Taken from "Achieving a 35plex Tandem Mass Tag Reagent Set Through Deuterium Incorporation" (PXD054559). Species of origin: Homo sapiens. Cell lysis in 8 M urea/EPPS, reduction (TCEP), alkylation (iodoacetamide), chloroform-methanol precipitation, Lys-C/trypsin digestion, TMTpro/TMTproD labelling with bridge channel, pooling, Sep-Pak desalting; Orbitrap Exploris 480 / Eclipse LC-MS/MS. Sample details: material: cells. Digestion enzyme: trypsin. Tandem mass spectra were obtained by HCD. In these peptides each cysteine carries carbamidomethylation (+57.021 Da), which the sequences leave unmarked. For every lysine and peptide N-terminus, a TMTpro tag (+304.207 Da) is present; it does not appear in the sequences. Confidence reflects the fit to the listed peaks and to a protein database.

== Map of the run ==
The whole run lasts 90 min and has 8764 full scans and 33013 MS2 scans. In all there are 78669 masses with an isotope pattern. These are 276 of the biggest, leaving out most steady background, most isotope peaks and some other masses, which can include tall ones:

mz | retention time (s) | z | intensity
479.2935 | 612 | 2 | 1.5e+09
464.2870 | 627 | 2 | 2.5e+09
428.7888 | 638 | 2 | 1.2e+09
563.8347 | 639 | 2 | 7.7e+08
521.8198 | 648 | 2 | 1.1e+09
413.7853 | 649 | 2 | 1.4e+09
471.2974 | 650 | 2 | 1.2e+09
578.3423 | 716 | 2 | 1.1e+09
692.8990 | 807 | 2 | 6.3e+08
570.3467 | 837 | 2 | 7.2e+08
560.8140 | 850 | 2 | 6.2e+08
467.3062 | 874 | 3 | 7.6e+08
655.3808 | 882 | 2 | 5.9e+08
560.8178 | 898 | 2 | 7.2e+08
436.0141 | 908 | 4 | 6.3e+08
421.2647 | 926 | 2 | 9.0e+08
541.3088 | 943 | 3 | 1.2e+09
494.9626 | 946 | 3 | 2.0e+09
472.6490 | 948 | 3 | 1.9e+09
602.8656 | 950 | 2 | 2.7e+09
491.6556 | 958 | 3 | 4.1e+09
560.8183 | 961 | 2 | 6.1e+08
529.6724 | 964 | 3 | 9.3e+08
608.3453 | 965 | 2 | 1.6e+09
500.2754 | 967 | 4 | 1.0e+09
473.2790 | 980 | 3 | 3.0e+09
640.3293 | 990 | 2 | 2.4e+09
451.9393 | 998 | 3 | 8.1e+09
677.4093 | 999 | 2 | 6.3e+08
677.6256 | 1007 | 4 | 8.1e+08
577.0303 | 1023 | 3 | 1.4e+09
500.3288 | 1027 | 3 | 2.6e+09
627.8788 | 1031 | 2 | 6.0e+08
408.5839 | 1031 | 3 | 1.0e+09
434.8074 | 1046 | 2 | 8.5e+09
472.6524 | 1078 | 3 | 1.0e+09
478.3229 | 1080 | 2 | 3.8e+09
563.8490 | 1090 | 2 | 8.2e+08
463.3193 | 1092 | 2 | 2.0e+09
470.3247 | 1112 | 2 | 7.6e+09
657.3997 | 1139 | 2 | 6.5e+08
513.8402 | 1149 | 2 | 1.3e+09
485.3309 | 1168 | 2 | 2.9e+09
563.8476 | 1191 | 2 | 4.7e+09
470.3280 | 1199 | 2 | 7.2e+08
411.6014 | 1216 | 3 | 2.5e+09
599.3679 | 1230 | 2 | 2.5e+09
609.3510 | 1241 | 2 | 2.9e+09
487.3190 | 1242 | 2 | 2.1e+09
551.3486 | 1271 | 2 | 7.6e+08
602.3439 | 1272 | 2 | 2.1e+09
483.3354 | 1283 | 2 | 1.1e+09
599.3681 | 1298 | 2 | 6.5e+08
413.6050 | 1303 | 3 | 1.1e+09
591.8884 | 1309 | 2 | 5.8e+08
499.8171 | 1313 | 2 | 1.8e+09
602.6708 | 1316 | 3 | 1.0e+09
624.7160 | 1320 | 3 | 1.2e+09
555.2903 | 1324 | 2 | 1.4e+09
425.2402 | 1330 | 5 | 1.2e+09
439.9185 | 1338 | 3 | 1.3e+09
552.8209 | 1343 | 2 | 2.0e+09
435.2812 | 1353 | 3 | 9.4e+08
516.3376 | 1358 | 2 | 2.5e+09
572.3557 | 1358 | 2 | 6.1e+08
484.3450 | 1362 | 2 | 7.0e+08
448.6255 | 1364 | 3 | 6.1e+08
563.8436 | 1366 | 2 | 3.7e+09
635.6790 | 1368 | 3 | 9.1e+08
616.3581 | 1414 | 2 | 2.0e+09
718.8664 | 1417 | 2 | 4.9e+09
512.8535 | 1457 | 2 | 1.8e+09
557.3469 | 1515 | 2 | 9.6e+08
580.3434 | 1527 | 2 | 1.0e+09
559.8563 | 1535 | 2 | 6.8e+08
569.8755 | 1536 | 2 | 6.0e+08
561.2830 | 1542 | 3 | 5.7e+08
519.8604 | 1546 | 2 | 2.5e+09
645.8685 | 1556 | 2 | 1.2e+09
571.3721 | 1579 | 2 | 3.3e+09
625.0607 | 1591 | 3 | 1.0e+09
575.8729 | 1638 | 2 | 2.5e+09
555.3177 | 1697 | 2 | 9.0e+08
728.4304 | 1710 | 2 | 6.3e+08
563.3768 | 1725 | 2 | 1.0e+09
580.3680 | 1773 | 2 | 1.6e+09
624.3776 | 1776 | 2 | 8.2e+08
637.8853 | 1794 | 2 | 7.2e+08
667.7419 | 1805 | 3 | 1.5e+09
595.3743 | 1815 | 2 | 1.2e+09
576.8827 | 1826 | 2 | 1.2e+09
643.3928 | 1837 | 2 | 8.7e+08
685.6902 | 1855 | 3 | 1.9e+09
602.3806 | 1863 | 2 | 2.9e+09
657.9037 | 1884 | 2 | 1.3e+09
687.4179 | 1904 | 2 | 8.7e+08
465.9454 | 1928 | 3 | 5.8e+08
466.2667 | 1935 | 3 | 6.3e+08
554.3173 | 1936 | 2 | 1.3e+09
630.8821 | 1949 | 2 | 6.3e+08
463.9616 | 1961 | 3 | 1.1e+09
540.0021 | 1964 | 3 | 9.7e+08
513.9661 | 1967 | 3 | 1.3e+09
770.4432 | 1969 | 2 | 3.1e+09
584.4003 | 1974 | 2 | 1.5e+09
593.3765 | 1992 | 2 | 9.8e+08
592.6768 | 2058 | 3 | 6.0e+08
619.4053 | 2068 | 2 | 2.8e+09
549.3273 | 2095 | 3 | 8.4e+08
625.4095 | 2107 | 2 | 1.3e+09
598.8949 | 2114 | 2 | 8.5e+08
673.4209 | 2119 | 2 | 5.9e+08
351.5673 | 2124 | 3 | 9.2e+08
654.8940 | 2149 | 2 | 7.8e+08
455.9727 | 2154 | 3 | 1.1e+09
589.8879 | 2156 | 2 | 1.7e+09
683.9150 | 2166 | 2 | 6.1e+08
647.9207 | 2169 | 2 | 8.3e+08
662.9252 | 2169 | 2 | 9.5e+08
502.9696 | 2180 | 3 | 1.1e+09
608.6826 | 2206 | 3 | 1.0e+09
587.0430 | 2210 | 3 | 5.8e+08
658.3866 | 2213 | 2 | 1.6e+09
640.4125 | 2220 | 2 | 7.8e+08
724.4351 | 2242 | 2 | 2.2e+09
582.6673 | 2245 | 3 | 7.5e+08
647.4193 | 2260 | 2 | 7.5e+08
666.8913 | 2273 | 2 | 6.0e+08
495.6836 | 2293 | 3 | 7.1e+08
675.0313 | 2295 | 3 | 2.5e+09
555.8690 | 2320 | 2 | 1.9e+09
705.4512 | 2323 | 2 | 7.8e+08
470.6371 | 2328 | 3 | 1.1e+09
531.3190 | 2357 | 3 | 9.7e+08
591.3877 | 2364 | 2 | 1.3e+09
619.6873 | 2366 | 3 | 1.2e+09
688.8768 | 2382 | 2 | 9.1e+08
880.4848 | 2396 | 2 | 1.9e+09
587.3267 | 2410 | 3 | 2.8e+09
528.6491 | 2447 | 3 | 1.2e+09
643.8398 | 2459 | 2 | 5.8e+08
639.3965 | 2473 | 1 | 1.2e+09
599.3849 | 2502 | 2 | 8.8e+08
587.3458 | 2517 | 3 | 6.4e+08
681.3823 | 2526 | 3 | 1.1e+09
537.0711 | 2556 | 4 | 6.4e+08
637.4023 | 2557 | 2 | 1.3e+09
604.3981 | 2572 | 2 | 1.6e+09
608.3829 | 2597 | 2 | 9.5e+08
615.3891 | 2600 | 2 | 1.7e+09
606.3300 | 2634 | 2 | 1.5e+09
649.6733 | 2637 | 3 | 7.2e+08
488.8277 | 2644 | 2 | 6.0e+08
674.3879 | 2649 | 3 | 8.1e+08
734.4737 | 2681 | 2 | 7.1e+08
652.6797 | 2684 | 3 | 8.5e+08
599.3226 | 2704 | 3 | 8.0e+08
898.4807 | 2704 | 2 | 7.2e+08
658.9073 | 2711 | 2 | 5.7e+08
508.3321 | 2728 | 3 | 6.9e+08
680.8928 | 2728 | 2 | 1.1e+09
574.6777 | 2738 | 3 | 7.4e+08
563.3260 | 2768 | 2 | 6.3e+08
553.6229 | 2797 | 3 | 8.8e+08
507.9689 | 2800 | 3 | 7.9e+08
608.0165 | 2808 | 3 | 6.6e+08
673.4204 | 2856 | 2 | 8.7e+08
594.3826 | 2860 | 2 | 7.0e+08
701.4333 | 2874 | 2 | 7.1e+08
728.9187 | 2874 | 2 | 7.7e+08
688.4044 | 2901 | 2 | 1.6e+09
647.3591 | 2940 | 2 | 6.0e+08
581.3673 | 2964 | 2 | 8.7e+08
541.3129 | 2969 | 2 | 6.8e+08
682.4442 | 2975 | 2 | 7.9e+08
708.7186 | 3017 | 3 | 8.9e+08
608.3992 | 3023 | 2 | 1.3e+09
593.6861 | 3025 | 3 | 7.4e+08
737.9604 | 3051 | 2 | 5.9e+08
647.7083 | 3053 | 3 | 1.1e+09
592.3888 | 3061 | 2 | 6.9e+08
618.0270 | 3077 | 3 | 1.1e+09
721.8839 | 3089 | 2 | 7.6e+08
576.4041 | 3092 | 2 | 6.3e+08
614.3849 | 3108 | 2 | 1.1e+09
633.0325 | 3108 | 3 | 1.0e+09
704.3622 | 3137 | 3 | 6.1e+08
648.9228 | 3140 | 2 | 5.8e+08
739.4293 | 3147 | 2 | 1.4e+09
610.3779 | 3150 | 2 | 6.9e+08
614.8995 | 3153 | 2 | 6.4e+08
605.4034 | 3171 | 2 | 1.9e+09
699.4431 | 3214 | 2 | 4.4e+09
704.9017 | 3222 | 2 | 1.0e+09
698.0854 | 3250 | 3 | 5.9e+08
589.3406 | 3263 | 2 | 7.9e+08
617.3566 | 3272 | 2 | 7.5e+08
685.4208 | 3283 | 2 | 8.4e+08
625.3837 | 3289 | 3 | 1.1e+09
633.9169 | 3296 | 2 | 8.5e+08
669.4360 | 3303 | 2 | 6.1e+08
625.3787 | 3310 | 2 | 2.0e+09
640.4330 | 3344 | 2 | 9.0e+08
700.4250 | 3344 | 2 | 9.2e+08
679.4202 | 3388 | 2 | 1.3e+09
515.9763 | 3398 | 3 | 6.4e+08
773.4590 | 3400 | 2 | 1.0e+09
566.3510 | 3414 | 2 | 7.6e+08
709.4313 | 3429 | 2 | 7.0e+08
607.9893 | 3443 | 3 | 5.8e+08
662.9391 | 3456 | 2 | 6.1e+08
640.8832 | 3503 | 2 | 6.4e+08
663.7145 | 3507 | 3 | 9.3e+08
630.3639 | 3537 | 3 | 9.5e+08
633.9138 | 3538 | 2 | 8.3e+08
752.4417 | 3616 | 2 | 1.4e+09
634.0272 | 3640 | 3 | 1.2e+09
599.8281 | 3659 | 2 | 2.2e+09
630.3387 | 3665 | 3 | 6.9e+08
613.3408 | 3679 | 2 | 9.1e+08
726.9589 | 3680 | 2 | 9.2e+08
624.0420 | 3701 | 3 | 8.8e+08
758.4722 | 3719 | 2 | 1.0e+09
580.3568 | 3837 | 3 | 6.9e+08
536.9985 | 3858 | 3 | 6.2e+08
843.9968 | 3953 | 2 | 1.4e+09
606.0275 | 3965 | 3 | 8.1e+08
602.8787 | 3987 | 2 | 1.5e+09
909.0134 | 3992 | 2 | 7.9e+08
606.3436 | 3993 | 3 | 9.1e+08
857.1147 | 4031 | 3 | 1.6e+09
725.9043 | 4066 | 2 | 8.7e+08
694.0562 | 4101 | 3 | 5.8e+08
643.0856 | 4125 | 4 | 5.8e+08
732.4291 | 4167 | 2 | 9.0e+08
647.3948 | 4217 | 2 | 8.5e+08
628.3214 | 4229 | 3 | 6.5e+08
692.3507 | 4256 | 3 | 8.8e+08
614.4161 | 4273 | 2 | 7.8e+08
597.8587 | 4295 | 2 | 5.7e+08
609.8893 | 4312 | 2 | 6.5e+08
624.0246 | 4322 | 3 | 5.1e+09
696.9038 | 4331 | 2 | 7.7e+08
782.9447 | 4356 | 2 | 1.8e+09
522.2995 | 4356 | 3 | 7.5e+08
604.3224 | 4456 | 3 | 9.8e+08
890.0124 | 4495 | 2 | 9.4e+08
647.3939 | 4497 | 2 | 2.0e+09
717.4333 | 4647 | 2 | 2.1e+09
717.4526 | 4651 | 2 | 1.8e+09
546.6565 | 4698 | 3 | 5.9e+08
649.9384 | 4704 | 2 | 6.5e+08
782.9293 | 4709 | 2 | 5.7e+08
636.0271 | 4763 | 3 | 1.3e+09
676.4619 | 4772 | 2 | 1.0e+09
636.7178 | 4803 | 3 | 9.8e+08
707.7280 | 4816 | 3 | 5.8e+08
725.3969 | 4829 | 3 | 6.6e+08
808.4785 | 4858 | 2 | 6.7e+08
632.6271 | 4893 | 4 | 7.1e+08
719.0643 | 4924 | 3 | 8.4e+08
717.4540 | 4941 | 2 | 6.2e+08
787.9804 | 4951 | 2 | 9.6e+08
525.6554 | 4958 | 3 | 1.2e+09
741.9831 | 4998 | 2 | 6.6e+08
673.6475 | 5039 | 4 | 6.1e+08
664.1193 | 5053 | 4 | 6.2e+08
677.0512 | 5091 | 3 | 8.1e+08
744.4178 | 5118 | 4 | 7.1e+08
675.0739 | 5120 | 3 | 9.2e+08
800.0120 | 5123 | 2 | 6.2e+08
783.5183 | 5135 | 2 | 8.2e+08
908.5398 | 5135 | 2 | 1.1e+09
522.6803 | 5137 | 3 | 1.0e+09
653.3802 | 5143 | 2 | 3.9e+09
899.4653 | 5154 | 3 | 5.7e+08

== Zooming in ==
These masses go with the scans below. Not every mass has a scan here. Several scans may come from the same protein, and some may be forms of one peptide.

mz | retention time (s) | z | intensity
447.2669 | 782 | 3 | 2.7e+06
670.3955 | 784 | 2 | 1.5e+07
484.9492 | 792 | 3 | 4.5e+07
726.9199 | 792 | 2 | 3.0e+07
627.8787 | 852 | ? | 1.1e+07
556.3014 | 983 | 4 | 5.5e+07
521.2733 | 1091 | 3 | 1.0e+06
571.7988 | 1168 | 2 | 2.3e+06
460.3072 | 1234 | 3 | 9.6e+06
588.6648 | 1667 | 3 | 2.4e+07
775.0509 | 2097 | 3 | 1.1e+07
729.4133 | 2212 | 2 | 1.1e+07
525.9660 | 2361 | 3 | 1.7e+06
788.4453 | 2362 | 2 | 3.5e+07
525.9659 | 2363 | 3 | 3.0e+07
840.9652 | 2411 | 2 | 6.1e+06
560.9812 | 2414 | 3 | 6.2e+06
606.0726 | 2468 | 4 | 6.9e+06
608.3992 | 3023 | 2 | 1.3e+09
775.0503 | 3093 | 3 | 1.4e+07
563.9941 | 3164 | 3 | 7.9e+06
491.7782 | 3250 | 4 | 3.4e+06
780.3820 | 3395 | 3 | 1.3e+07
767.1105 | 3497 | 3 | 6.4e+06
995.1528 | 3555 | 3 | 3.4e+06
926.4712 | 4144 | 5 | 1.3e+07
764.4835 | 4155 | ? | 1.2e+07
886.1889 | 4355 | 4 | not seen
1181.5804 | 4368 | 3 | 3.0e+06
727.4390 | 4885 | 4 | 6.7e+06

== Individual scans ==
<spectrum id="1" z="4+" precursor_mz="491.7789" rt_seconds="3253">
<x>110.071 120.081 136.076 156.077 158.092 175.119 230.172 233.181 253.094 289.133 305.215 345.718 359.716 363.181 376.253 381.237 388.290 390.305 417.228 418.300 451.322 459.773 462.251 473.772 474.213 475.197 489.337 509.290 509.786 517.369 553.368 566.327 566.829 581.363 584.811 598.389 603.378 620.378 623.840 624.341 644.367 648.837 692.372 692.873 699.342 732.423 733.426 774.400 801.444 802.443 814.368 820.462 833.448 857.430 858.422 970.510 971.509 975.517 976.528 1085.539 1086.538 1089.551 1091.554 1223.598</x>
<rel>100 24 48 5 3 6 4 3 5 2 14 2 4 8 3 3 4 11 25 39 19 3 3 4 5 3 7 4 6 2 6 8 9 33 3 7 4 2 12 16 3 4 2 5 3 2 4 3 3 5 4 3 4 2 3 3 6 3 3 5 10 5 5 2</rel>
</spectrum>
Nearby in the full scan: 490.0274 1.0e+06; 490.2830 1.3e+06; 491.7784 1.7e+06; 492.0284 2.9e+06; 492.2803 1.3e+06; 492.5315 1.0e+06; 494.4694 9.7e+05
Sequence: no confident match

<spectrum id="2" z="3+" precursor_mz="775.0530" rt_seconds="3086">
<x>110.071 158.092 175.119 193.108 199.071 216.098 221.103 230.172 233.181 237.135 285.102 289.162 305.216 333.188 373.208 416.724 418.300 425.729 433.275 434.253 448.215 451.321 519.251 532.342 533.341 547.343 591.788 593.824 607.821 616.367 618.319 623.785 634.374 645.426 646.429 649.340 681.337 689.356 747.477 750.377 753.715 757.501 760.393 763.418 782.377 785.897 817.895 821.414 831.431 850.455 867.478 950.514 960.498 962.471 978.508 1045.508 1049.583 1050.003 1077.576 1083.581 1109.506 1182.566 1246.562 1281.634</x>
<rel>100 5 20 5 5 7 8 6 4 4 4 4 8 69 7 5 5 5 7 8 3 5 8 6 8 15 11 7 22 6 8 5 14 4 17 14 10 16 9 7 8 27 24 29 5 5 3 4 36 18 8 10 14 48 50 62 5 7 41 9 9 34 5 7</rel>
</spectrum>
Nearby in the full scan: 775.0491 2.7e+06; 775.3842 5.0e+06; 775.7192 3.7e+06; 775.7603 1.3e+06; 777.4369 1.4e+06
Sequence: ELSESQVHM(ox)MAAAVADGTR (99%)
From: A-kinase anchor protein 12 (AKAP12, Q02952)
Annotation: {"immonium H": 110.071, "y1-17": 158.092, "y1": 175.119, "y4-17(2+)": 216.098, "int. VH": 237.135, "int. HM(ox)": 285.102, "cleaved tag": 305.216, "y3": 333.188, "b1": 434.253, "y4": 448.215, "y5": 519.251, "b2": 547.343, "y12-64(2+)": 591.788, "b8(2+)": 607.821, "b3-18": 616.367, "y6": 618.319, "y12(2+)": 623.785, "b3": 634.374, "b9(2+)": 681.337, "y7": 689.356, "parent-64(3+)": 753.715, "y8": 760.393, "b4": 763.418, "b11(2+)": 782.377, "b12(2+)": 817.895, "y9": 831.431, "b5": 850.455, "a6": 950.514, "b6-18": 960.498, "y10": 962.471, "b6": 978.508, "y11-64": 1045.508, "a7": 1049.583, "b7": 1077.576, "y11": 1109.506, "y12-64": 1182.566, "y12": 1246.562, "y13-64": 1281.634}

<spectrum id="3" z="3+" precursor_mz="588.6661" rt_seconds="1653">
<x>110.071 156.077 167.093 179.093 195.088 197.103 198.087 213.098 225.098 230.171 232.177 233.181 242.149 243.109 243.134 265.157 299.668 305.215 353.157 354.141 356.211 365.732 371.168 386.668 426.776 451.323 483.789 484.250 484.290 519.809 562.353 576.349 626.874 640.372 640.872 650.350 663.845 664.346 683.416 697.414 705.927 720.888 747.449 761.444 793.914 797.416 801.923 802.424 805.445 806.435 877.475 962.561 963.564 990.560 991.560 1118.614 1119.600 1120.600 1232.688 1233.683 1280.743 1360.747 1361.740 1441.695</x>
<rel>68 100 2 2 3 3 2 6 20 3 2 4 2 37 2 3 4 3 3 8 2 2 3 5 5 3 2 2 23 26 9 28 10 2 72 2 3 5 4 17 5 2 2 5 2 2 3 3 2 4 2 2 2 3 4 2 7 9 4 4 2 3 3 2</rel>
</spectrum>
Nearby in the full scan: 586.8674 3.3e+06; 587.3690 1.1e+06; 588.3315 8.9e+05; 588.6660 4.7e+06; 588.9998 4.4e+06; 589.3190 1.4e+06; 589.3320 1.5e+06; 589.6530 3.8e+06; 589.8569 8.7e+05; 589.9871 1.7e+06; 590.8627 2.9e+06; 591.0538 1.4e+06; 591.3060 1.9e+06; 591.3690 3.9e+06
Sequence: KDDALELQSH (99%)
From: A-kinase anchor protein 12 (AKAP12, Q02952)
Annotation: {"immonium H": 110.071, "y1": 156.077, "y2-18": 225.098, "int. LQ": 242.149, "y2": 243.109, "int. LE": 243.134, "cleaved tag": 305.215, "y3-18": 353.157, "y3-17": 354.141, "y3": 371.168, "b2(2+)": 426.776, "y4": 484.250, "b3(2+)": 484.290, "b4(2+)": 519.809, "b5(2+)": 576.349, "b6(2+)": 640.872, "b7(2+)": 697.414, "b8(2+)": 761.444, "y7": 797.416, "b6": 1280.743}

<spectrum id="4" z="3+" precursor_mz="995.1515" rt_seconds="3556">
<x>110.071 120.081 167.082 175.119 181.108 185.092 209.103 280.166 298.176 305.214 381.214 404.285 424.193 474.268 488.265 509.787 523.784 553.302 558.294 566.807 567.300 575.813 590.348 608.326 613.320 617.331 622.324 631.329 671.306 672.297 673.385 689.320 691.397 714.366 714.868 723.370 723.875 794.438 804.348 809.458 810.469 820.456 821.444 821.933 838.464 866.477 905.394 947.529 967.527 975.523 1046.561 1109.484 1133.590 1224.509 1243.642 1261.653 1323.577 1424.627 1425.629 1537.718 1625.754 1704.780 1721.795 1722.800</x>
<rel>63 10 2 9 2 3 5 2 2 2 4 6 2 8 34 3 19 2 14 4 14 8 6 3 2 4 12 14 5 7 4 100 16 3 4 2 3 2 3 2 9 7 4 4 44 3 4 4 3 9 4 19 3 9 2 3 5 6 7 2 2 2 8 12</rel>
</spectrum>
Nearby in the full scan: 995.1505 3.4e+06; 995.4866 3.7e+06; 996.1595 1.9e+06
Sequence: VGETFHASQPSLTVDGFTDPSNSER as its M+1 isotope (99%)
From: Mothers against decapentaplegic homolog 2 (SMAD2, Q15796)
Annotation: {"immonium H": 110.071, "immonium F": 120.081, "int. PS-18": 167.082, "y1": 175.119, "int. HA-28": 181.108, "int. PS": 185.092, "int. HA": 209.103, "int. PSL-18": 280.166, "int. PSL": 298.176, "cleaved tag": 305.214, "b1": 404.285, "int. HASQ": 424.193, "b6(2+)": 488.265, "b7(2+)": 523.784, "b8-18(2+)": 558.294, "b8(2+)": 567.300, "b3": 590.348, "int. PSLTVD": 613.320, "b9-18(2+)": 622.324, "b9(2+)": 631.329, "y6-18": 671.306, "y6-17": 672.297, "b4-18": 673.385, "y6": 689.320, "b4": 691.397, "b11-18(2+)": 714.366, "b11-18(2+) 13C": 714.868, "b11(2+)": 723.370, "b11(2+) 13C": 723.875, "y7": 804.348, "a5": 810.469, "b5-18": 820.456, "b13-17(2+)": 821.933, "b5": 838.464, "y8": 905.394, "a6": 947.529, "b6": 975.523, "b7": 1046.561, "y10": 1109.484, "b8": 1133.590, "y11": 1224.509, "b9-18": 1243.642, "b9": 1261.653, "y12": 1323.577, "y13": 1424.627, "y13 13C": 1425.629, "y14": 1537.718, "y16-17": 1704.780, "y16": 1721.795, "y16 13C": 1722.800}

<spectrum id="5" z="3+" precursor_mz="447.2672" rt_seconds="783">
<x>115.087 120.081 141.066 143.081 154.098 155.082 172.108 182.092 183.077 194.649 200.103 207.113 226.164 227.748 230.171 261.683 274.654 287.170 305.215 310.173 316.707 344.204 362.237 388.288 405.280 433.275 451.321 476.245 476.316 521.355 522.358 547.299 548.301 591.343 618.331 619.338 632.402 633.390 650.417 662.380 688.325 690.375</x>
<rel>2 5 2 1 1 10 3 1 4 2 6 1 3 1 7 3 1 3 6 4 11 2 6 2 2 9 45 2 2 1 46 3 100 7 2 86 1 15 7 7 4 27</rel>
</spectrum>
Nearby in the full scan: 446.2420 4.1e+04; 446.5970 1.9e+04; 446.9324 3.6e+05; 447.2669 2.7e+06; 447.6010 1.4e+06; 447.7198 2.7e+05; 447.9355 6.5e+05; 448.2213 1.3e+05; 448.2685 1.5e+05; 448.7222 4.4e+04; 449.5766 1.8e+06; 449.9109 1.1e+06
Sequence: GADAAQAK (99%)
From: Polypeptide N-acetylgalactosaminyltransferase 2 (GALNT2, Q10471)
Annotation: {"int. AA-28": 115.087, "int. AA": 143.081, "int. AQ-28": 172.108, "int. AQ": 200.103, "y1(2+)": 226.164, "y2(2+)": 261.683, "cleaved tag": 305.215, "b1": 362.237, "a2": 405.280, "b2": 433.275, "y1": 451.321, "y2": 522.358, "b3": 548.301, "a4": 591.343, "b4": 619.338, "y3-18": 632.402, "y3-17": 633.390, "y3": 650.417, "a5": 662.380, "b5": 690.375}

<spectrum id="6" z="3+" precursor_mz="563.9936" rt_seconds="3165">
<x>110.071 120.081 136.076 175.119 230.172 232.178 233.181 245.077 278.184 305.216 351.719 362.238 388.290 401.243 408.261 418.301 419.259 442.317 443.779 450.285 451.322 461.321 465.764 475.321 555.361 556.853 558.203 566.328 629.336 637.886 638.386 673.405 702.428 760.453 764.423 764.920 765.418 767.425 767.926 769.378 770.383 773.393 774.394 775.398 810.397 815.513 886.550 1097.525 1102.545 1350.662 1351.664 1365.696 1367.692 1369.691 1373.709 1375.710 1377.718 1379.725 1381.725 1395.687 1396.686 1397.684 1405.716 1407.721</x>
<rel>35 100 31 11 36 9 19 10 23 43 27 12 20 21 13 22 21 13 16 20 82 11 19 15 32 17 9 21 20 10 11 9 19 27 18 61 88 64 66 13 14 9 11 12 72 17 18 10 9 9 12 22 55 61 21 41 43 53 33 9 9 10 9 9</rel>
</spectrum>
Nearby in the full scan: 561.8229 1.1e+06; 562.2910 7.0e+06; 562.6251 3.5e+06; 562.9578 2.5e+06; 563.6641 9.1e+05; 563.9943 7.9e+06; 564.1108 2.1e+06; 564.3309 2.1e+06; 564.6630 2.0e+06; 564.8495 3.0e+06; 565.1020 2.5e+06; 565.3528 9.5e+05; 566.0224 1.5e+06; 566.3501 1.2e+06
Sequence: unassigned

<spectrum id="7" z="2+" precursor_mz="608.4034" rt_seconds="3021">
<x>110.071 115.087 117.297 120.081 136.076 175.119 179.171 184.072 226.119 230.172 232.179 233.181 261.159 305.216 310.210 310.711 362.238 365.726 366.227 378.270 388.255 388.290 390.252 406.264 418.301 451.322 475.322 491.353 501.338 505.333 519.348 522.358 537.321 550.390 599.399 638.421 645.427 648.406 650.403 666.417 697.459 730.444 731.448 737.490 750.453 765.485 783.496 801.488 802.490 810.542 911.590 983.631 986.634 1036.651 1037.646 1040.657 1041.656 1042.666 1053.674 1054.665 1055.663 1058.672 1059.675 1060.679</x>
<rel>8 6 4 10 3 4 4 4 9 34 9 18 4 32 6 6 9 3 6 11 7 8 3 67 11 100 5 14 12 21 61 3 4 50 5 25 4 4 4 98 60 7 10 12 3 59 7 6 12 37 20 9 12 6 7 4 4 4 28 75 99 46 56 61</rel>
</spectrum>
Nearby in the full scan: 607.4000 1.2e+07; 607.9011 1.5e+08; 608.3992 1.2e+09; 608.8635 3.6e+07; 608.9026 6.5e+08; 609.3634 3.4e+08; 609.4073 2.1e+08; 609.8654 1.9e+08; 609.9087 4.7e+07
Sequence: unidentified

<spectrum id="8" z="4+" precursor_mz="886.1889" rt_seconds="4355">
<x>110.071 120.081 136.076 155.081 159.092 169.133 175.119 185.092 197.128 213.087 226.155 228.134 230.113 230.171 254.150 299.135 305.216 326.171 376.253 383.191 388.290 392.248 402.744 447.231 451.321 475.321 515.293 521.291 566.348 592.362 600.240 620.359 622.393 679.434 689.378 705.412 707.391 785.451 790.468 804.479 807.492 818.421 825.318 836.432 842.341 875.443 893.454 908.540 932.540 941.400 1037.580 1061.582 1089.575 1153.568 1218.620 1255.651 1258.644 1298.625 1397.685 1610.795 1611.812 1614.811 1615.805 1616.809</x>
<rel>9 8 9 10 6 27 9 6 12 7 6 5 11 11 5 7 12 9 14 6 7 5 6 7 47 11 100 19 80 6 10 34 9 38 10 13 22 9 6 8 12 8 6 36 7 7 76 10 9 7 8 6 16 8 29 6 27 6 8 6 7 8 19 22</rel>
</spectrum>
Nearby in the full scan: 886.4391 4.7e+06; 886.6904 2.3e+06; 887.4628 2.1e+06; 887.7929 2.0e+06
Sequence: SEVSEGPVEPSNWDQNVQSMETQIDK (99%)
From: YLP motif-containing protein 1 (YLPM1, P49750)
Annotation: {"int. GP": 155.081, "immonium W": 159.092, "int. PV-28": 169.133, "int. PS": 185.092, "int. PV": 197.128, "int. VQ": 228.134, "int. TQ": 230.113, "int. GPV": 254.150, "int. PSN": 299.135, "cleaved tag": 305.216, "int. PVE": 326.171, "int. EGPV": 383.191, "b1": 392.248, "y1": 451.321, "b2": 521.291, "y2": 566.348, "a3": 592.362, "int. PSNWD": 600.240, "b3": 620.359, "y3": 679.434, "b4-18": 689.378, "b4": 707.391, "y4-17": 790.468, "y4": 807.492, "b5-18": 818.421, "b5": 836.432, "b6-18": 875.443, "b6": 893.454, "y5": 908.540, "y6": 1037.580, "a8": 1061.582, "b8": 1089.575, "y17-18(2+)": 1153.568, "b9": 1218.620, "y8": 1255.651}

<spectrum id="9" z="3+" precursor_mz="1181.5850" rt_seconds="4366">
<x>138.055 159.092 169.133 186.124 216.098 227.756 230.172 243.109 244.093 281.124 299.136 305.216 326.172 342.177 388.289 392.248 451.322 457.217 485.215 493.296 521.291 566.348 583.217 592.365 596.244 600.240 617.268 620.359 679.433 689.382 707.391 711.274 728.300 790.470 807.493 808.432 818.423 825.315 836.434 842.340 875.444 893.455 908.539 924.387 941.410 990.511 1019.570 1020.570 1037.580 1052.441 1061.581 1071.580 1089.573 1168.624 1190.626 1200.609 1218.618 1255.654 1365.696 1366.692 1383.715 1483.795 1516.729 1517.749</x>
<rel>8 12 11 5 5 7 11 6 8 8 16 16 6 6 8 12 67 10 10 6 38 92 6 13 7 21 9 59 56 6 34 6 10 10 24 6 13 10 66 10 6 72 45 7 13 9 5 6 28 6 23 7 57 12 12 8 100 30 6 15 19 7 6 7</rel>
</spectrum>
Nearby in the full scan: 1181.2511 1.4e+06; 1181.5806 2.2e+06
Sequence: SEVSEGPVEPSNWDQNVQSMETQIDK as its M+1 isotope (95%)
From: YLP motif-containing protein 1 (YLPM1, P49750)
Annotation: {"immonium W": 159.092, "int. QS": 216.098, "int. QN": 243.109, "int. DQ": 244.093, "int. PSN-18": 281.124, "int. PSN": 299.136, "cleaved tag": 305.216, "int. PVE": 326.172, "int. QNV": 342.177, "b1": 392.248, "y1": 451.322, "int. PSNW": 485.215, "a2": 493.296, "b2": 521.291, "y2": 566.348, "a3": 592.365, "int. PSNWD": 600.240, "b3": 620.359, "y3": 679.433, "b4-18": 689.382, "b4": 707.391, "int. PSNWDQ": 728.300, "y4-17": 790.470, "y4": 807.493, "b5-18": 818.423, "b5": 836.434, "b6-18": 875.444, "b6": 893.455, "y5": 908.539, "b7": 990.511, "y6-18": 1019.570, "y6-18 13C": 1020.570, "y6": 1037.580, "a8": 1061.581, "b8": 1089.573, "y7": 1168.624, "a9": 1190.626, "b9-18": 1200.609, "b9": 1218.618, "y8": 1255.654, "y9-18": 1365.696, "y9-17": 1366.692, "y9": 1383.715}

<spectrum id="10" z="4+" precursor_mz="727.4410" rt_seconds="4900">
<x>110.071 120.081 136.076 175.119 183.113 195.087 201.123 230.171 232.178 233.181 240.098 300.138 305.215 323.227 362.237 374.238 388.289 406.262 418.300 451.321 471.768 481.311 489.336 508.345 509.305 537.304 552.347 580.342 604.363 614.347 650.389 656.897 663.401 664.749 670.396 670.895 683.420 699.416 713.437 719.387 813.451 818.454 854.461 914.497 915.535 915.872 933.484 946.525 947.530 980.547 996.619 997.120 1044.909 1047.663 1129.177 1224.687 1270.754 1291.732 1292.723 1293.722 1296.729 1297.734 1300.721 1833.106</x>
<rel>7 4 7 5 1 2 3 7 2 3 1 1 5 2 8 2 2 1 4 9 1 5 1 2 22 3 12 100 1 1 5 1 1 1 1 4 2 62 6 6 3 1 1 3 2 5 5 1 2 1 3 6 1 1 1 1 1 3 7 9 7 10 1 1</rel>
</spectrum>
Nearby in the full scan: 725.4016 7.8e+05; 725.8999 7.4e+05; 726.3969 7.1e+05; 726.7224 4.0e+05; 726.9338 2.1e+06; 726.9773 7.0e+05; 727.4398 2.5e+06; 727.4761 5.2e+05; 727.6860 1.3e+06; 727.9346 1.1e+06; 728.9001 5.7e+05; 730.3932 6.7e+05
Sequence: TMLYTPQEMKQIIKIR as its M+1 isotope (70%)
From: RuvB-like 1 (RUVBL1, Q9Y265), if the peptide is right
Annotation: {"immonium Y": 136.076, "y1": 175.119, "cleaved tag": 305.215, "b1": 406.262, "a2": 509.305, "b2": 537.304, "b3": 650.389, "y11(3+)": 664.749, "b4": 813.451, "b5": 914.497, "y11(2+)": 996.619, "y11(2+) 13C": 997.120}

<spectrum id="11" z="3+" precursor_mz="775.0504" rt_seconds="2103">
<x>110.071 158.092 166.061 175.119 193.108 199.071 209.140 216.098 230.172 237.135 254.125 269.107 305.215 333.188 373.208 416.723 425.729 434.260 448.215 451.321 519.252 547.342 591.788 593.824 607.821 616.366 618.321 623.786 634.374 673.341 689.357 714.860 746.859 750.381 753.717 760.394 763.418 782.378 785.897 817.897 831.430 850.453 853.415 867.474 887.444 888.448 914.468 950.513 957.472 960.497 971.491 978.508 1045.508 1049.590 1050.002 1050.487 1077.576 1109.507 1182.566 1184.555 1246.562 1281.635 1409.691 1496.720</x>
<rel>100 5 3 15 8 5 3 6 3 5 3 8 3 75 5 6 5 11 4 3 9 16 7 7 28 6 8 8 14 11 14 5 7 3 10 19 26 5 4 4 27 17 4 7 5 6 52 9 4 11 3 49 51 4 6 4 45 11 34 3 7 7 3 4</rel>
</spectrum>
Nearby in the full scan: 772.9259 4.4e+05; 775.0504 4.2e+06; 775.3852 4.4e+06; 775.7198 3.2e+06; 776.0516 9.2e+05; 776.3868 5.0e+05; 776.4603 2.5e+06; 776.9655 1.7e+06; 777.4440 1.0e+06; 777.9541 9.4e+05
Same precursor as scan 2, but 16 min earlier. A modification may sit on another residue here, which would move the fragments between the two sites. The peaks in common include scan 2's y5, y6, y7, y8, y9, y11, y12 and y12(2+).
Sequence: ELSESQVHMM(ox)AAAVADGTR (95%)
From: A-kinase anchor protein 12 (AKAP12, Q02952)
Annotation: {"immonium H": 110.071, "y1-17": 158.092, "y1": 175.119, "int. VH-28": 209.140, "y4-17(2+)": 216.098, "int. VH": 237.135, "int. HM": 269.107, "cleaved tag": 305.215, "y3": 333.188, "b1": 434.260, "y4": 448.215, "y5": 519.252, "b2": 547.342, "y12-64(2+)": 591.788, "b8(2+)": 607.821, "b3-18": 616.366, "y6": 618.321, "y12(2+)": 623.786, "b3": 634.374, "b9(2+)": 673.341, "y7": 689.357, "b10(2+)": 746.859, "parent-64(3+)": 753.717, "y8": 760.394, "b4": 763.418, "b11(2+)": 782.378, "b12(2+)": 817.897, "y9": 831.430, "b5": 850.453, "b13(2+)": 853.415, "y10-64": 914.468, "a6": 950.513, "b6-18": 960.497, "b6": 978.508, "y11-64": 1045.508, "b7": 1077.576, "y11": 1109.507, "y12-64": 1182.566, "y12": 1246.562, "y13-64": 1281.635, "y14-64": 1409.691, "y15-64": 1496.720}

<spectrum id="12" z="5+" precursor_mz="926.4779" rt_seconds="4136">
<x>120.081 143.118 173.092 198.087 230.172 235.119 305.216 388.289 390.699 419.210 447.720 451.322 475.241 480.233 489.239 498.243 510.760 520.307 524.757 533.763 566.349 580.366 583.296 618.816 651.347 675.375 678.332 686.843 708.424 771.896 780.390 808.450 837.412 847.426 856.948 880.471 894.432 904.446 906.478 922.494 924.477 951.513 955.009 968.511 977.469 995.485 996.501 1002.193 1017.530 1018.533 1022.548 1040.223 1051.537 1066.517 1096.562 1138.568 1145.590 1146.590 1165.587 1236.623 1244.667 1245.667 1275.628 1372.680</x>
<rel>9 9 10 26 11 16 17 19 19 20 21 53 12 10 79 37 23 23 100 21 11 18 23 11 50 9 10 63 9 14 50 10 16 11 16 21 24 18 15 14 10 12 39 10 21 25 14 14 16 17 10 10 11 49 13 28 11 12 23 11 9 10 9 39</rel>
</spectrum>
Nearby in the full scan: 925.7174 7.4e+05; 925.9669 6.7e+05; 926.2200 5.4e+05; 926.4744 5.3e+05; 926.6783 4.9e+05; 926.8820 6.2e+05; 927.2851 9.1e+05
Sequence: TGGMEGGTAVATSSLTADNDFKPVGIGLPHSENNQDK (99%)
From: YLP motif-containing protein 1 (YLPM1, P49750)
Annotation: {"immonium F": 120.081, "int. TA": 173.092, "int. PH": 235.119, "cleaved tag": 305.216, "y1": 451.322, "b3": 520.307, "y2": 566.349, "b4": 651.347, "y9-17(2+)": 678.332, "y9(2+)": 686.843, "y11(2+)": 771.896, "b5": 780.390, "y4": 808.450, "b6": 837.412, "y13(2+)": 856.948, "b7": 894.432, "y14(2+)": 906.478, "y5": 922.494, "y15(2+)": 955.009, "y21(3+)": 968.511, "b8-18": 977.469, "b8": 995.485, "y22(3+)": 1002.193, "y6": 1051.537, "b9": 1066.517, "y7": 1138.568, "b10": 1165.587, "b11": 1236.623, "y30(3+)": 1245.667, "y8": 1275.628, "y9": 1372.680}

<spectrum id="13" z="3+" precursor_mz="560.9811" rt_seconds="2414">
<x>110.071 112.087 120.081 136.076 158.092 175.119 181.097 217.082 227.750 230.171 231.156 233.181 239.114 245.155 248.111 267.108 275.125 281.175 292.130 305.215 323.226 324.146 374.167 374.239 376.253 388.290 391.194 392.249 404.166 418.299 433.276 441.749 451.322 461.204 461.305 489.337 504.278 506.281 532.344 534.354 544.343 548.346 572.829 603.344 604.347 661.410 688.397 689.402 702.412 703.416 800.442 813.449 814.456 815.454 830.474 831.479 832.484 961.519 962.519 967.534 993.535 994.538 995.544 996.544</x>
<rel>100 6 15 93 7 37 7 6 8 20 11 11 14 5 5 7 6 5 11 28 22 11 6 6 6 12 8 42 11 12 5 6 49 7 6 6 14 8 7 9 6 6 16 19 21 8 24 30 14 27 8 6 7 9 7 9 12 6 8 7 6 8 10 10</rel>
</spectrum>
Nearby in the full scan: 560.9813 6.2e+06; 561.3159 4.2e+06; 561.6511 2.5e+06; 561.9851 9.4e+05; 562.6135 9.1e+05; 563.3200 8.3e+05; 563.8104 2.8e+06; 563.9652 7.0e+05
Sequence: SPAQYQVVLSER (99%)
From: Nicotinate phosphoribosyltransferase (NAPRT, Q6XQN6)
Annotation: {"immonium R-17": 112.087, "immonium Y": 136.076, "y1-17": 158.092, "y1": 175.119, "cleaved tag": 305.215, "y3-17": 374.167, "y3": 391.194, "b1": 392.249, "a2": 461.305, "y4": 504.278, "a3": 532.344, "y5": 603.344, "b4": 688.397, "y6": 702.412, "y7-17": 813.449, "y7": 830.474, "y8": 993.535}

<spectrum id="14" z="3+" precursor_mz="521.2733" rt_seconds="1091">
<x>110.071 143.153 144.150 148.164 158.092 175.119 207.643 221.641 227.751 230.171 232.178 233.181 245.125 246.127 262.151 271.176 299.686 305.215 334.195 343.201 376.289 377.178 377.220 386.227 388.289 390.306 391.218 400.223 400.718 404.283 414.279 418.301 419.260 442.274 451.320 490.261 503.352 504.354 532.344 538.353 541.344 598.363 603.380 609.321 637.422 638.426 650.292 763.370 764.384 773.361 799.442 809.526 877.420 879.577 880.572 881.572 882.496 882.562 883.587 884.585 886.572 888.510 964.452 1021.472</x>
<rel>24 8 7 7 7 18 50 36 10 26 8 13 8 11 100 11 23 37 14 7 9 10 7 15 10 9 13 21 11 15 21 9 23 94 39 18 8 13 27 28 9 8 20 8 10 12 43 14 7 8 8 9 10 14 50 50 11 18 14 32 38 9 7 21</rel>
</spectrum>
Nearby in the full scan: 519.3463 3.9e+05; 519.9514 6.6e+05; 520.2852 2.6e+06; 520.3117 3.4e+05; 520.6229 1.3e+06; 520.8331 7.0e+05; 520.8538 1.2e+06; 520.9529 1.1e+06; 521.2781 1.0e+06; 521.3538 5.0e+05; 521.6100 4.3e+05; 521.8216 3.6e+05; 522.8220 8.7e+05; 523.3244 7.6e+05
Sequence: HVGSNLCLDSR (99%)
From: Polypeptide N-acetylgalactosaminyltransferase 2 (GALNT2, Q10471)
Annotation: {"immonium H": 110.071, "y1-17": 158.092, "y1": 175.119, "b1(2+)": 221.641, "y2-17": 245.125, "y2": 262.151, "b2(2+)": 271.176, "b3(2+)": 299.686, "cleaved tag": 305.215, "b4-18(2+)": 334.195, "b4(2+)": 343.201, "y3": 377.178, "b5-18(2+)": 391.218, "b5(2+)": 400.223, "a1": 414.279, "b1": 442.274, "y4": 490.261, "b2": 541.344, "b3": 598.363, "y5": 650.292, "y6": 763.370, "b5": 799.442, "y7": 877.420, "y8": 964.452, "y9": 1021.472}

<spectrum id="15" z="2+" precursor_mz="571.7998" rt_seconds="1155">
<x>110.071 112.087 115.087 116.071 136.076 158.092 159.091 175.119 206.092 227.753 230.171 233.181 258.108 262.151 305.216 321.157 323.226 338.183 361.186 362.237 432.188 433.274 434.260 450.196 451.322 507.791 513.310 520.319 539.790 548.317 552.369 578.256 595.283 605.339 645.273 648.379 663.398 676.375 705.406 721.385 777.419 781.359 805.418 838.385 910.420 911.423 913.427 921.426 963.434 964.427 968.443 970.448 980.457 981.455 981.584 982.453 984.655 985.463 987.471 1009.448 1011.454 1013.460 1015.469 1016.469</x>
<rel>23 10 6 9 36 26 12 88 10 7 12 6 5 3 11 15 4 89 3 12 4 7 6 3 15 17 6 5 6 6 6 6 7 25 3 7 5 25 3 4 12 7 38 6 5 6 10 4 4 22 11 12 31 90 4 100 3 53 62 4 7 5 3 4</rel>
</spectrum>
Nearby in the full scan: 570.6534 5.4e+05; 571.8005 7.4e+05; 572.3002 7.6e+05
Sequence: GWGAEYR (99%)
From: Mothers against decapentaplegic homolog 2 (SMAD2, Q15796) (or a close relative)
Annotation: {"immonium R-17": 112.087, "immonium Y": 136.076, "y1-17": 158.092, "immonium W": 159.091, "y1": 175.119, "int. GAE": 258.108, "cleaved tag": 305.216, "y2-17": 321.157, "y2": 338.183, "b1": 362.237, "y3-17": 450.196, "a2": 520.319, "b2": 548.317, "y5-17": 578.256, "y5": 595.283, "b3": 605.339, "a4": 648.379, "b4": 676.375, "a5": 777.419, "y6": 781.359, "b5": 805.418}

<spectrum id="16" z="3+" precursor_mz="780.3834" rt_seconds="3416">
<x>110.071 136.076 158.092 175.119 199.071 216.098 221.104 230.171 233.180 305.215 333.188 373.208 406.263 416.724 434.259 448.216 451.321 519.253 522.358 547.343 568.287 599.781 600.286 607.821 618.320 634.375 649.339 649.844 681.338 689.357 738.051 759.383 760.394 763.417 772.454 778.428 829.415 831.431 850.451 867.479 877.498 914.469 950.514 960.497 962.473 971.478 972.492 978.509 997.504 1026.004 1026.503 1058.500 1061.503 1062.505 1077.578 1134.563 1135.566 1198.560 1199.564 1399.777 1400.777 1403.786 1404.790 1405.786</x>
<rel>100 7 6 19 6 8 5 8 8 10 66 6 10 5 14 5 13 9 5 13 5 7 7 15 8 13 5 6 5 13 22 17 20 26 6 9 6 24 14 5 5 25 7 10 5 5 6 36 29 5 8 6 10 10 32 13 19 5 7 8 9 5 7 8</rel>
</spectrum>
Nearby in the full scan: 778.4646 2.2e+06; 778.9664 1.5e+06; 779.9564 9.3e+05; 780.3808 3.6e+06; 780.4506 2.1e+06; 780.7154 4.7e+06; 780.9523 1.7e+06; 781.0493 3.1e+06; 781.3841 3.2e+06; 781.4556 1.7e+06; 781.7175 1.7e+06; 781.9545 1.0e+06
Compared with scan 2, the neutral mass is about 15.99 Da heavier. Recurring here: scan 2's y1, y3, y4, y5, y6, y7, y8 and y9.
Sequence: ELSESQVHM(ox)M(ox)AAAVADGTR (99%)
From: A-kinase anchor protein 12 (AKAP12, Q02952)
Annotation: {"immonium H": 110.071, "y1-17": 158.092, "y1": 175.119, "y4-17(2+)": 216.098, "cleaved tag": 305.215, "y3": 333.188, "a1": 406.263, "b1": 434.259, "y4": 448.216, "y5": 519.253, "b2": 547.343, "b8(2+)": 607.821, "y6": 618.320, "b3": 634.375, "b9(2+)": 681.338, "y7": 689.357, "y8": 760.394, "b4": 763.417, "y9": 831.431, "b5": 850.451, "y10-64": 914.469, "a6": 950.514, "b6-18": 960.497, "b6": 978.509, "y11-64": 1061.503, "y11-64 13C": 1062.505, "b7": 1077.578, "y12-64": 1198.560, "y12-64 13C": 1199.564}

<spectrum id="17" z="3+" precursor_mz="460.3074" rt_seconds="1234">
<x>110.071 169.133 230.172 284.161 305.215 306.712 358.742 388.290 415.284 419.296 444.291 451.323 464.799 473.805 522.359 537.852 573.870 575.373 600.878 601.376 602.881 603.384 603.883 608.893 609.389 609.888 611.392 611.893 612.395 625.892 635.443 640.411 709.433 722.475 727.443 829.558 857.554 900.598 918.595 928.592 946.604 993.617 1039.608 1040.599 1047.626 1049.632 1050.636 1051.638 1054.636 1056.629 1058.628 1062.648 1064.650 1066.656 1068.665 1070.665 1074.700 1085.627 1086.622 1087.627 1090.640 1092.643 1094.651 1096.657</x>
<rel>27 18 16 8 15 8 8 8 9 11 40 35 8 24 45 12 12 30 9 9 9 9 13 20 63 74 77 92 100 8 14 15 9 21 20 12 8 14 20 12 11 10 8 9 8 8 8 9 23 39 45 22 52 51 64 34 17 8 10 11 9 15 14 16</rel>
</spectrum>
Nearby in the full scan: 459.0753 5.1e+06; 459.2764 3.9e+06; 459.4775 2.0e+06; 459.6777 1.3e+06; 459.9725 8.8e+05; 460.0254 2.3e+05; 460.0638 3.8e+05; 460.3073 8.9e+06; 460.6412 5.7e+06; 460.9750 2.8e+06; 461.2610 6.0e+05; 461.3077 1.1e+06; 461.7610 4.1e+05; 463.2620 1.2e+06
Sequence: RPVSLAK (85%); else RPVSIAK (5%)
From: Chromobox protein homolog 2 (CBX2, Q14781) (or a close relative)
Annotation, taking the likeliest candidate: {"cleaved tag": 305.215, "y1": 451.323, "b6(2+)": 464.799, "y2": 522.359, "y3": 635.443, "b3-17": 640.411, "y4": 722.475, "b4-17": 727.443, "a5": 829.558, "b5": 857.554, "a6": 900.598, "y6": 918.595, "b6": 928.592}

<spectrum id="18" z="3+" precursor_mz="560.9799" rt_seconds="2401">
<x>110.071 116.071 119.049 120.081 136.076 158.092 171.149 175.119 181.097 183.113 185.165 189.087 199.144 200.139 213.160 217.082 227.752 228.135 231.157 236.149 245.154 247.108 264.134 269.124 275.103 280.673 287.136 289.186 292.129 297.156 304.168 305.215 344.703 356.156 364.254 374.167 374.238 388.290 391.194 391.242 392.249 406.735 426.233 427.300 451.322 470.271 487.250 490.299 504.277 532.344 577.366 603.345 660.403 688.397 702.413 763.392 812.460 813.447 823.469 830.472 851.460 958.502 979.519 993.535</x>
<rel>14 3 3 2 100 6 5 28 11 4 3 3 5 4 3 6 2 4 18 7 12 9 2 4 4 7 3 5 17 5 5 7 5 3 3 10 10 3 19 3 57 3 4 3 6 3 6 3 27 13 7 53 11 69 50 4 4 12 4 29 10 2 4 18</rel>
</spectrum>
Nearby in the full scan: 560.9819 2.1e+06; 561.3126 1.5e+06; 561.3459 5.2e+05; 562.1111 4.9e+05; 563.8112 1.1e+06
Same precursor as scan 13 and at about the same time. Shared peaks include scan 13's b4, y1, y3, y4, y5, y6, y7 and y8.
Sequence: SPAQYQVVLSER (99%)
From: Nicotinate phosphoribosyltransferase (NAPRT, Q6XQN6)
Annotation: {"immonium Y": 136.076, "y1-17": 158.092, "int. VV-28": 171.149, "y1": 175.119, "int. VL-28": 185.165, "int. SE-28": 189.087, "int. VV": 199.144, "int. QV-28": 200.139, "int. VL": 213.160, "int. SE": 217.082, "int. QV": 228.135, "int. QY-28": 264.134, "y2-17": 287.136, "int. QY": 292.129, "int. PAQ": 297.156, "cleaved tag": 305.215, "a1": 364.254, "y3-17": 374.167, "y3": 391.194, "b1": 392.249, "y7-18(2+)": 406.735, "y4-17": 487.250, "y4": 504.277, "a3": 532.344, "y5": 603.345, "a4": 660.403, "b4": 688.397, "y6": 702.413, "y7-18": 812.460, "y7-17": 813.447, "a5": 823.469, "y7": 830.472, "b5": 851.460, "b6": 979.519, "y8": 993.535}

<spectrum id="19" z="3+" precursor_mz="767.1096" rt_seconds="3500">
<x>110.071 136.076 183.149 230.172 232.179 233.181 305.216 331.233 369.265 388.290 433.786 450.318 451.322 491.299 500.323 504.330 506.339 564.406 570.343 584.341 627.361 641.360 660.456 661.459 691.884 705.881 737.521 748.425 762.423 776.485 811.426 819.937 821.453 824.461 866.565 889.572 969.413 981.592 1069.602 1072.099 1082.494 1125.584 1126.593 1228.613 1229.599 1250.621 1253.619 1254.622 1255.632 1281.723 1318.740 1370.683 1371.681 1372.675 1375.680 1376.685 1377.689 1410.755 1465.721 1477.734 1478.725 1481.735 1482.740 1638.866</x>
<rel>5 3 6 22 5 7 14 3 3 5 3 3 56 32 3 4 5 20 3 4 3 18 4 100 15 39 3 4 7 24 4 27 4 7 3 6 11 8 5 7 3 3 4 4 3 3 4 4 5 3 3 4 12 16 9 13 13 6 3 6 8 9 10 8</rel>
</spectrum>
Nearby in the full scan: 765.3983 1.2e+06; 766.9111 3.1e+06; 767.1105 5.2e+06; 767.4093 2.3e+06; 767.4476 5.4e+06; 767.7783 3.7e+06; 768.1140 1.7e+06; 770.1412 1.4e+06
Sequence: KEDWNEIDPIK (99%)
From: Polypeptide N-acetylgalactosaminyltransferase 2 (GALNT2, Q10471)
Annotation: {"cleaved tag": 305.216, "y3(2+)": 331.233, "b1(2+)": 369.265, "b2(2+)": 433.786, "y1": 451.322, "b3(2+)": 491.299, "y2": 564.406, "b4(2+)": 584.341, "b5(2+)": 641.360, "y3": 661.459, "b6(2+)": 705.881, "b1": 737.521, "b7(2+)": 762.423, "y4": 776.485, "b8-17(2+)": 811.426, "b8(2+)": 819.937, "b2": 866.565, "y5": 889.572, "b3": 981.592, "b5": 1281.723, "y8": 1318.740, "b6": 1410.755, "b8": 1638.866}

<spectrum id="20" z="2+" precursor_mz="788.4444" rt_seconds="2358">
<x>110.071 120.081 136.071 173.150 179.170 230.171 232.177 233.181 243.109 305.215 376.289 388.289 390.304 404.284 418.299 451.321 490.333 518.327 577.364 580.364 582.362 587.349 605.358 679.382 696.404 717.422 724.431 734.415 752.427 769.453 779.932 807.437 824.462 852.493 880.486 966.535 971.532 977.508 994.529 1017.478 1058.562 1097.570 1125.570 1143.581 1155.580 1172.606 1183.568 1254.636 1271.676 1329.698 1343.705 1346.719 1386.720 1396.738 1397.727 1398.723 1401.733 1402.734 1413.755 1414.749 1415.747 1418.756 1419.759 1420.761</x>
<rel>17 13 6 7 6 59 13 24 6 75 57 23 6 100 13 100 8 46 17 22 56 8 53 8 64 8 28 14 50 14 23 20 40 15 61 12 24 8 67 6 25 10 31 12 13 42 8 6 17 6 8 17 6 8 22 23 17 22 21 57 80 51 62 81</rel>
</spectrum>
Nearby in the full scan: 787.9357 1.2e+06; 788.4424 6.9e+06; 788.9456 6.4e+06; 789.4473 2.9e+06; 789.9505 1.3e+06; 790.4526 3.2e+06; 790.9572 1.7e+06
Sequence: VNSFQNMK (99%)
From: YLP motif-containing protein 1 (YLPM1, P49750)
Annotation: {"immonium F": 120.081, "int. QN": 243.109, "cleaved tag": 305.215, "a1": 376.289, "b1": 404.284, "y1": 451.321, "a2": 490.333, "b2": 518.327, "a3": 577.364, "y2": 582.362, "b3-18": 587.349, "b3": 605.358, "y3-17": 679.382, "y3": 696.404, "a4": 724.431, "b4-18": 734.415, "b4": 752.427, "parent-17(2+)": 779.932, "y4-17": 807.437, "y4": 824.462, "a5": 852.493, "b5": 880.486, "a6": 966.535, "y5": 971.532, "b6-17": 977.508, "b6": 994.529, "y6": 1058.562, "a7": 1097.570, "b7": 1125.570, "y7-17": 1155.580, "y7": 1172.606}

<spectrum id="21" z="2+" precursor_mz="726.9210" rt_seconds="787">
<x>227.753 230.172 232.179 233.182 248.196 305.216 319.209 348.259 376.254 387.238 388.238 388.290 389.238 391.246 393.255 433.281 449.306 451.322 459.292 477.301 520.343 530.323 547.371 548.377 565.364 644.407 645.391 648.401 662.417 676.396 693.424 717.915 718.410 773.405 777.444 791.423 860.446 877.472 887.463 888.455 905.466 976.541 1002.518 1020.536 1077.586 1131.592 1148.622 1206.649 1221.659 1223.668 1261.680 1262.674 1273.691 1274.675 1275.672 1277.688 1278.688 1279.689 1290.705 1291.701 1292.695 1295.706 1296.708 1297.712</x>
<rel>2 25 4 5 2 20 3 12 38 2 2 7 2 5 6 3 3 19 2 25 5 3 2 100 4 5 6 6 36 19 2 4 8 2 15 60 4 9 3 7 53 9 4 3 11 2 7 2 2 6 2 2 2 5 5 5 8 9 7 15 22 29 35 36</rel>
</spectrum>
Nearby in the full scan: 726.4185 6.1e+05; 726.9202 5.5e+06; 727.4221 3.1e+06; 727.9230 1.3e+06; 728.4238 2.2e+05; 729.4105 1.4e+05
Sequence: ATAQDNPK (99%)
From: Apoptosis-inducing factor 1, mitochondrial (AIFM1, O95831)
Annotation: {"cleaved tag": 305.216, "a1": 348.259, "b1": 376.254, "a2": 449.306, "y1": 451.322, "b2-18": 459.292, "b2": 477.301, "a3": 520.343, "b3-18": 530.323, "y2": 548.377, "y3-18": 644.407, "y3-17": 645.391, "a4": 648.401, "y3": 662.417, "b4": 676.396, "parent-18(2+)": 717.915, "parent-17(2+)": 718.410, "y4": 777.444, "b5": 791.423, "a6": 877.472, "b6-18": 887.463, "b6": 905.466, "y6": 976.541, "b7": 1002.518, "y7": 1077.586}

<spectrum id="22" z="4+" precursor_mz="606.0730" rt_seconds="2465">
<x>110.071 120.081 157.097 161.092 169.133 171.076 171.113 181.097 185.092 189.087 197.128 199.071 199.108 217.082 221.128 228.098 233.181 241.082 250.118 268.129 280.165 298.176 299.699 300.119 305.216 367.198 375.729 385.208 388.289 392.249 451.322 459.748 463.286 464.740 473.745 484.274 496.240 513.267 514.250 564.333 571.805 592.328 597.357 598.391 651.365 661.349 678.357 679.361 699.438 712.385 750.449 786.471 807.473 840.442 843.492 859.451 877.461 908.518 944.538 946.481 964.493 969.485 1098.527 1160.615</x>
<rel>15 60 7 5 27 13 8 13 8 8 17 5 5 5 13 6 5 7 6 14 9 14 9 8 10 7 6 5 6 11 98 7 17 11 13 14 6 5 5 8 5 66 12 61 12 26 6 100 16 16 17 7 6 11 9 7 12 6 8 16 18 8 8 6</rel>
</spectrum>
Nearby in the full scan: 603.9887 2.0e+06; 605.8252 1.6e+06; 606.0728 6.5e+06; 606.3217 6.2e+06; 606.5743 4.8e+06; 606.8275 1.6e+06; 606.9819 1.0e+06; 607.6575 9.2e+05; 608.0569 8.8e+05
Sequence: SAESPTSPVTSETGSTFK (99%)
From: A-kinase anchor protein 12 (AKAP12, Q02952)
Annotation: {"immonium F": 120.081, "int. SP-28": 157.097, "int. TS-28": 161.092, "int. PV-28": 169.133, "int. TS-18": 171.076, "int. PT-28": 171.113, "int. PT-18": 181.097, "int. SP": 185.092, "int. TS": 189.087, "int. PV": 197.128, "int. ES-18": 199.071, "int. PT": 199.108, "int. ES": 217.082, "int. PVT-18": 280.165, "int. PVT": 298.176, "y2(2+)": 299.699, "cleaved tag": 305.216, "int. TSPV": 385.208, "b1": 392.249, "y1": 451.322, "b2": 463.286, "int. PVTSE": 514.250, "a3": 564.333, "y8-18(2+)": 571.805, "b3": 592.328, "y2": 598.391, "a4": 651.365, "b4-18": 661.349, "b4": 679.361, "y3": 699.438, "y4": 786.471, "y5": 843.492, "b6-18": 859.451, "b6": 877.461, "y6": 944.538, "b7-18": 946.481, "b7": 964.493, "b9": 1160.615}

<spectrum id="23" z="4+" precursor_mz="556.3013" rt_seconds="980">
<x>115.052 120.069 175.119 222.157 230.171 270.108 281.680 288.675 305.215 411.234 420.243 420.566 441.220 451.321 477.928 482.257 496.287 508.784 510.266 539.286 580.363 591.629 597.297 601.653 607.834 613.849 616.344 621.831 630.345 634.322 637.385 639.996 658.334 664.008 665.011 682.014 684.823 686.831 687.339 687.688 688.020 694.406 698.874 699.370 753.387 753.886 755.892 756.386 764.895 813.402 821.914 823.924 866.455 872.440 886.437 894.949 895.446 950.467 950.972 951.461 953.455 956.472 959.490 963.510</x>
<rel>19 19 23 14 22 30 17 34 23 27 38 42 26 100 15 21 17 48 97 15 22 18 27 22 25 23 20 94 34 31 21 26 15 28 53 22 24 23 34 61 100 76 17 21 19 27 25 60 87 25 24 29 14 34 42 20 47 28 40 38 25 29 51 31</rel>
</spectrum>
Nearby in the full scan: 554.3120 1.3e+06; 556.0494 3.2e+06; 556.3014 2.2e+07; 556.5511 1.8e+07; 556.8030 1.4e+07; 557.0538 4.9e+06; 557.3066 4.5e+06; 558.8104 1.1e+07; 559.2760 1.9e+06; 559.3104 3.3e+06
Sequence: DRGPFRPEPGDGGEK (99%)
From: YLP motif-containing protein 1 (YLPM1, P49750)
Annotation: {"int. PGD": 270.108, "y2-18(2+)": 281.680, "b2(2+)": 288.675, "cleaved tag": 305.215, "b1": 420.243, "b8(3+)": 420.566, "y1": 451.321, "y7(2+)": 482.257, "b6-17(2+)": 508.784, "b11(3+)": 510.266, "y2": 580.363, "y14(3+)": 601.653, "b3-17": 616.344, "b8-17(2+)": 621.831, "b8(2+)": 630.345, "y3": 637.385, "y4": 694.406, "b10-17(2+)": 698.874, "b10-17(2+) 13C": 699.370, "b11-18(2+)": 755.892, "b11-17(2+)": 756.386, "b11(2+)": 764.895, "b13-17(2+)": 813.402, "b13(2+)": 821.914, "y13(2+)": 823.924, "y6": 866.455, "b14(2+)": 886.437, "y7": 963.510}

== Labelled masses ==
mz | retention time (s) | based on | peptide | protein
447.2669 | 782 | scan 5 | GADAAQAK | GALNT2
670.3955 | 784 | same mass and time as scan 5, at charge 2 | GADAAQAK | GALNT2
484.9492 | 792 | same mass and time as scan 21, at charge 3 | ATAQDNPK | AIFM1
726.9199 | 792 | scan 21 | ATAQDNPK | AIFM1
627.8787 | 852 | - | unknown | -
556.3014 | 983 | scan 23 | DRGPFRPEPGDGGEK | YLPM1
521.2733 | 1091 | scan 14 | HVGSNLCLDSR | GALNT2
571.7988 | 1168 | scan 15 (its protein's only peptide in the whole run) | GWGAEYR | SMAD2 (or a close relative) (rests on one peptide)
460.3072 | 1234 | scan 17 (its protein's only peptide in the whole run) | RPVSLAK | CBX2 (or a close relative) (rests on one peptide)
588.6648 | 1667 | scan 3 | KDDALELQSH | AKAP12
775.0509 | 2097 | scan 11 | ELSESQVHMM(ox)AAAVADGTR | AKAP12
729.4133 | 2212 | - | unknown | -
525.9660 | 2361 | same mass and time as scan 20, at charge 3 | VNSFQNMK | YLPM1
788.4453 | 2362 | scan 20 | VNSFQNMK | YLPM1
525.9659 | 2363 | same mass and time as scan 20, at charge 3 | VNSFQNMK | YLPM1
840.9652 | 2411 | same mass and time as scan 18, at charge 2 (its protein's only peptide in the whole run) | SPAQYQVVLSER | NAPRT (rests on one peptide)
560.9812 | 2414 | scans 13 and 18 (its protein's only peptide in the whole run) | SPAQYQVVLSER | NAPRT (rests on one peptide)
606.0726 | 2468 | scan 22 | SAESPTSPVTSETGSTFK | AKAP12
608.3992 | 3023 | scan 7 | unknown | -
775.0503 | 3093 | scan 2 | ELSESQVHM(ox)MAAAVADGTR | AKAP12
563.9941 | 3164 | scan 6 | unknown | -
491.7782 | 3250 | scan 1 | unknown | -
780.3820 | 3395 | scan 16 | ELSESQVHM(ox)M(ox)AAAVADGTR | AKAP12
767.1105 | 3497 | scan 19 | KEDWNEIDPIK | GALNT2
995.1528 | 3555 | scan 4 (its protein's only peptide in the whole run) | VGETFHASQPSLTVDGFTDPSNSER as its M+1 isotope | SMAD2 (rests on one peptide)
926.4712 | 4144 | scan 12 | TGGMEGGTAVATSSLTADNDFKPVGIGLPHSENNQDK | YLPM1
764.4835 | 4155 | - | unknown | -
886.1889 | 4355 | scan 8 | SEVSEGPVEPSNWDQNVQSMETQIDK | YLPM1
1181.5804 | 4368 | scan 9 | SEVSEGPVEPSNWDQNVQSMETQIDK as its M+1 isotope | YLPM1
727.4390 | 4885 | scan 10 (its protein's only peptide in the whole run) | TMLYTPQEMKQIIKIR as its M+1 isotope (uncertain) | RUVBL1, if the peptide is right (rests on one peptide)

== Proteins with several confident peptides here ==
- Scans 2, 3, 11, 16 and 22: 3 peptides of A-kinase anchor protein 12 (AKAP12, Q02952). These scans cover residues 280-297, 883-901 and 1316-1325 of its 1782 residues.
- Scans 4 and 15: 2 peptides of Mothers against decapentaplegic homolog 2 (SMAD2, Q15796). These scans cover residues 286-310 and 421-427 of its 467 residues. 1 of the peptides could also come from a close relative.
- Scans 5, 14 and 19: 3 peptides of Polypeptide N-acetylgalactosaminyltransferase 2 (GALNT2, Q10471). These scans cover residues 42-52, 211-218 and 533-543 of its 571 residues.
- Scans 8, 9, 12, 20 and 23: 4 peptides of YLP motif-containing protein 1 (YLPM1, P49750). These scans cover residues 500-507, 912-937, 962-998 and 1165-1179 of its 2146 residues.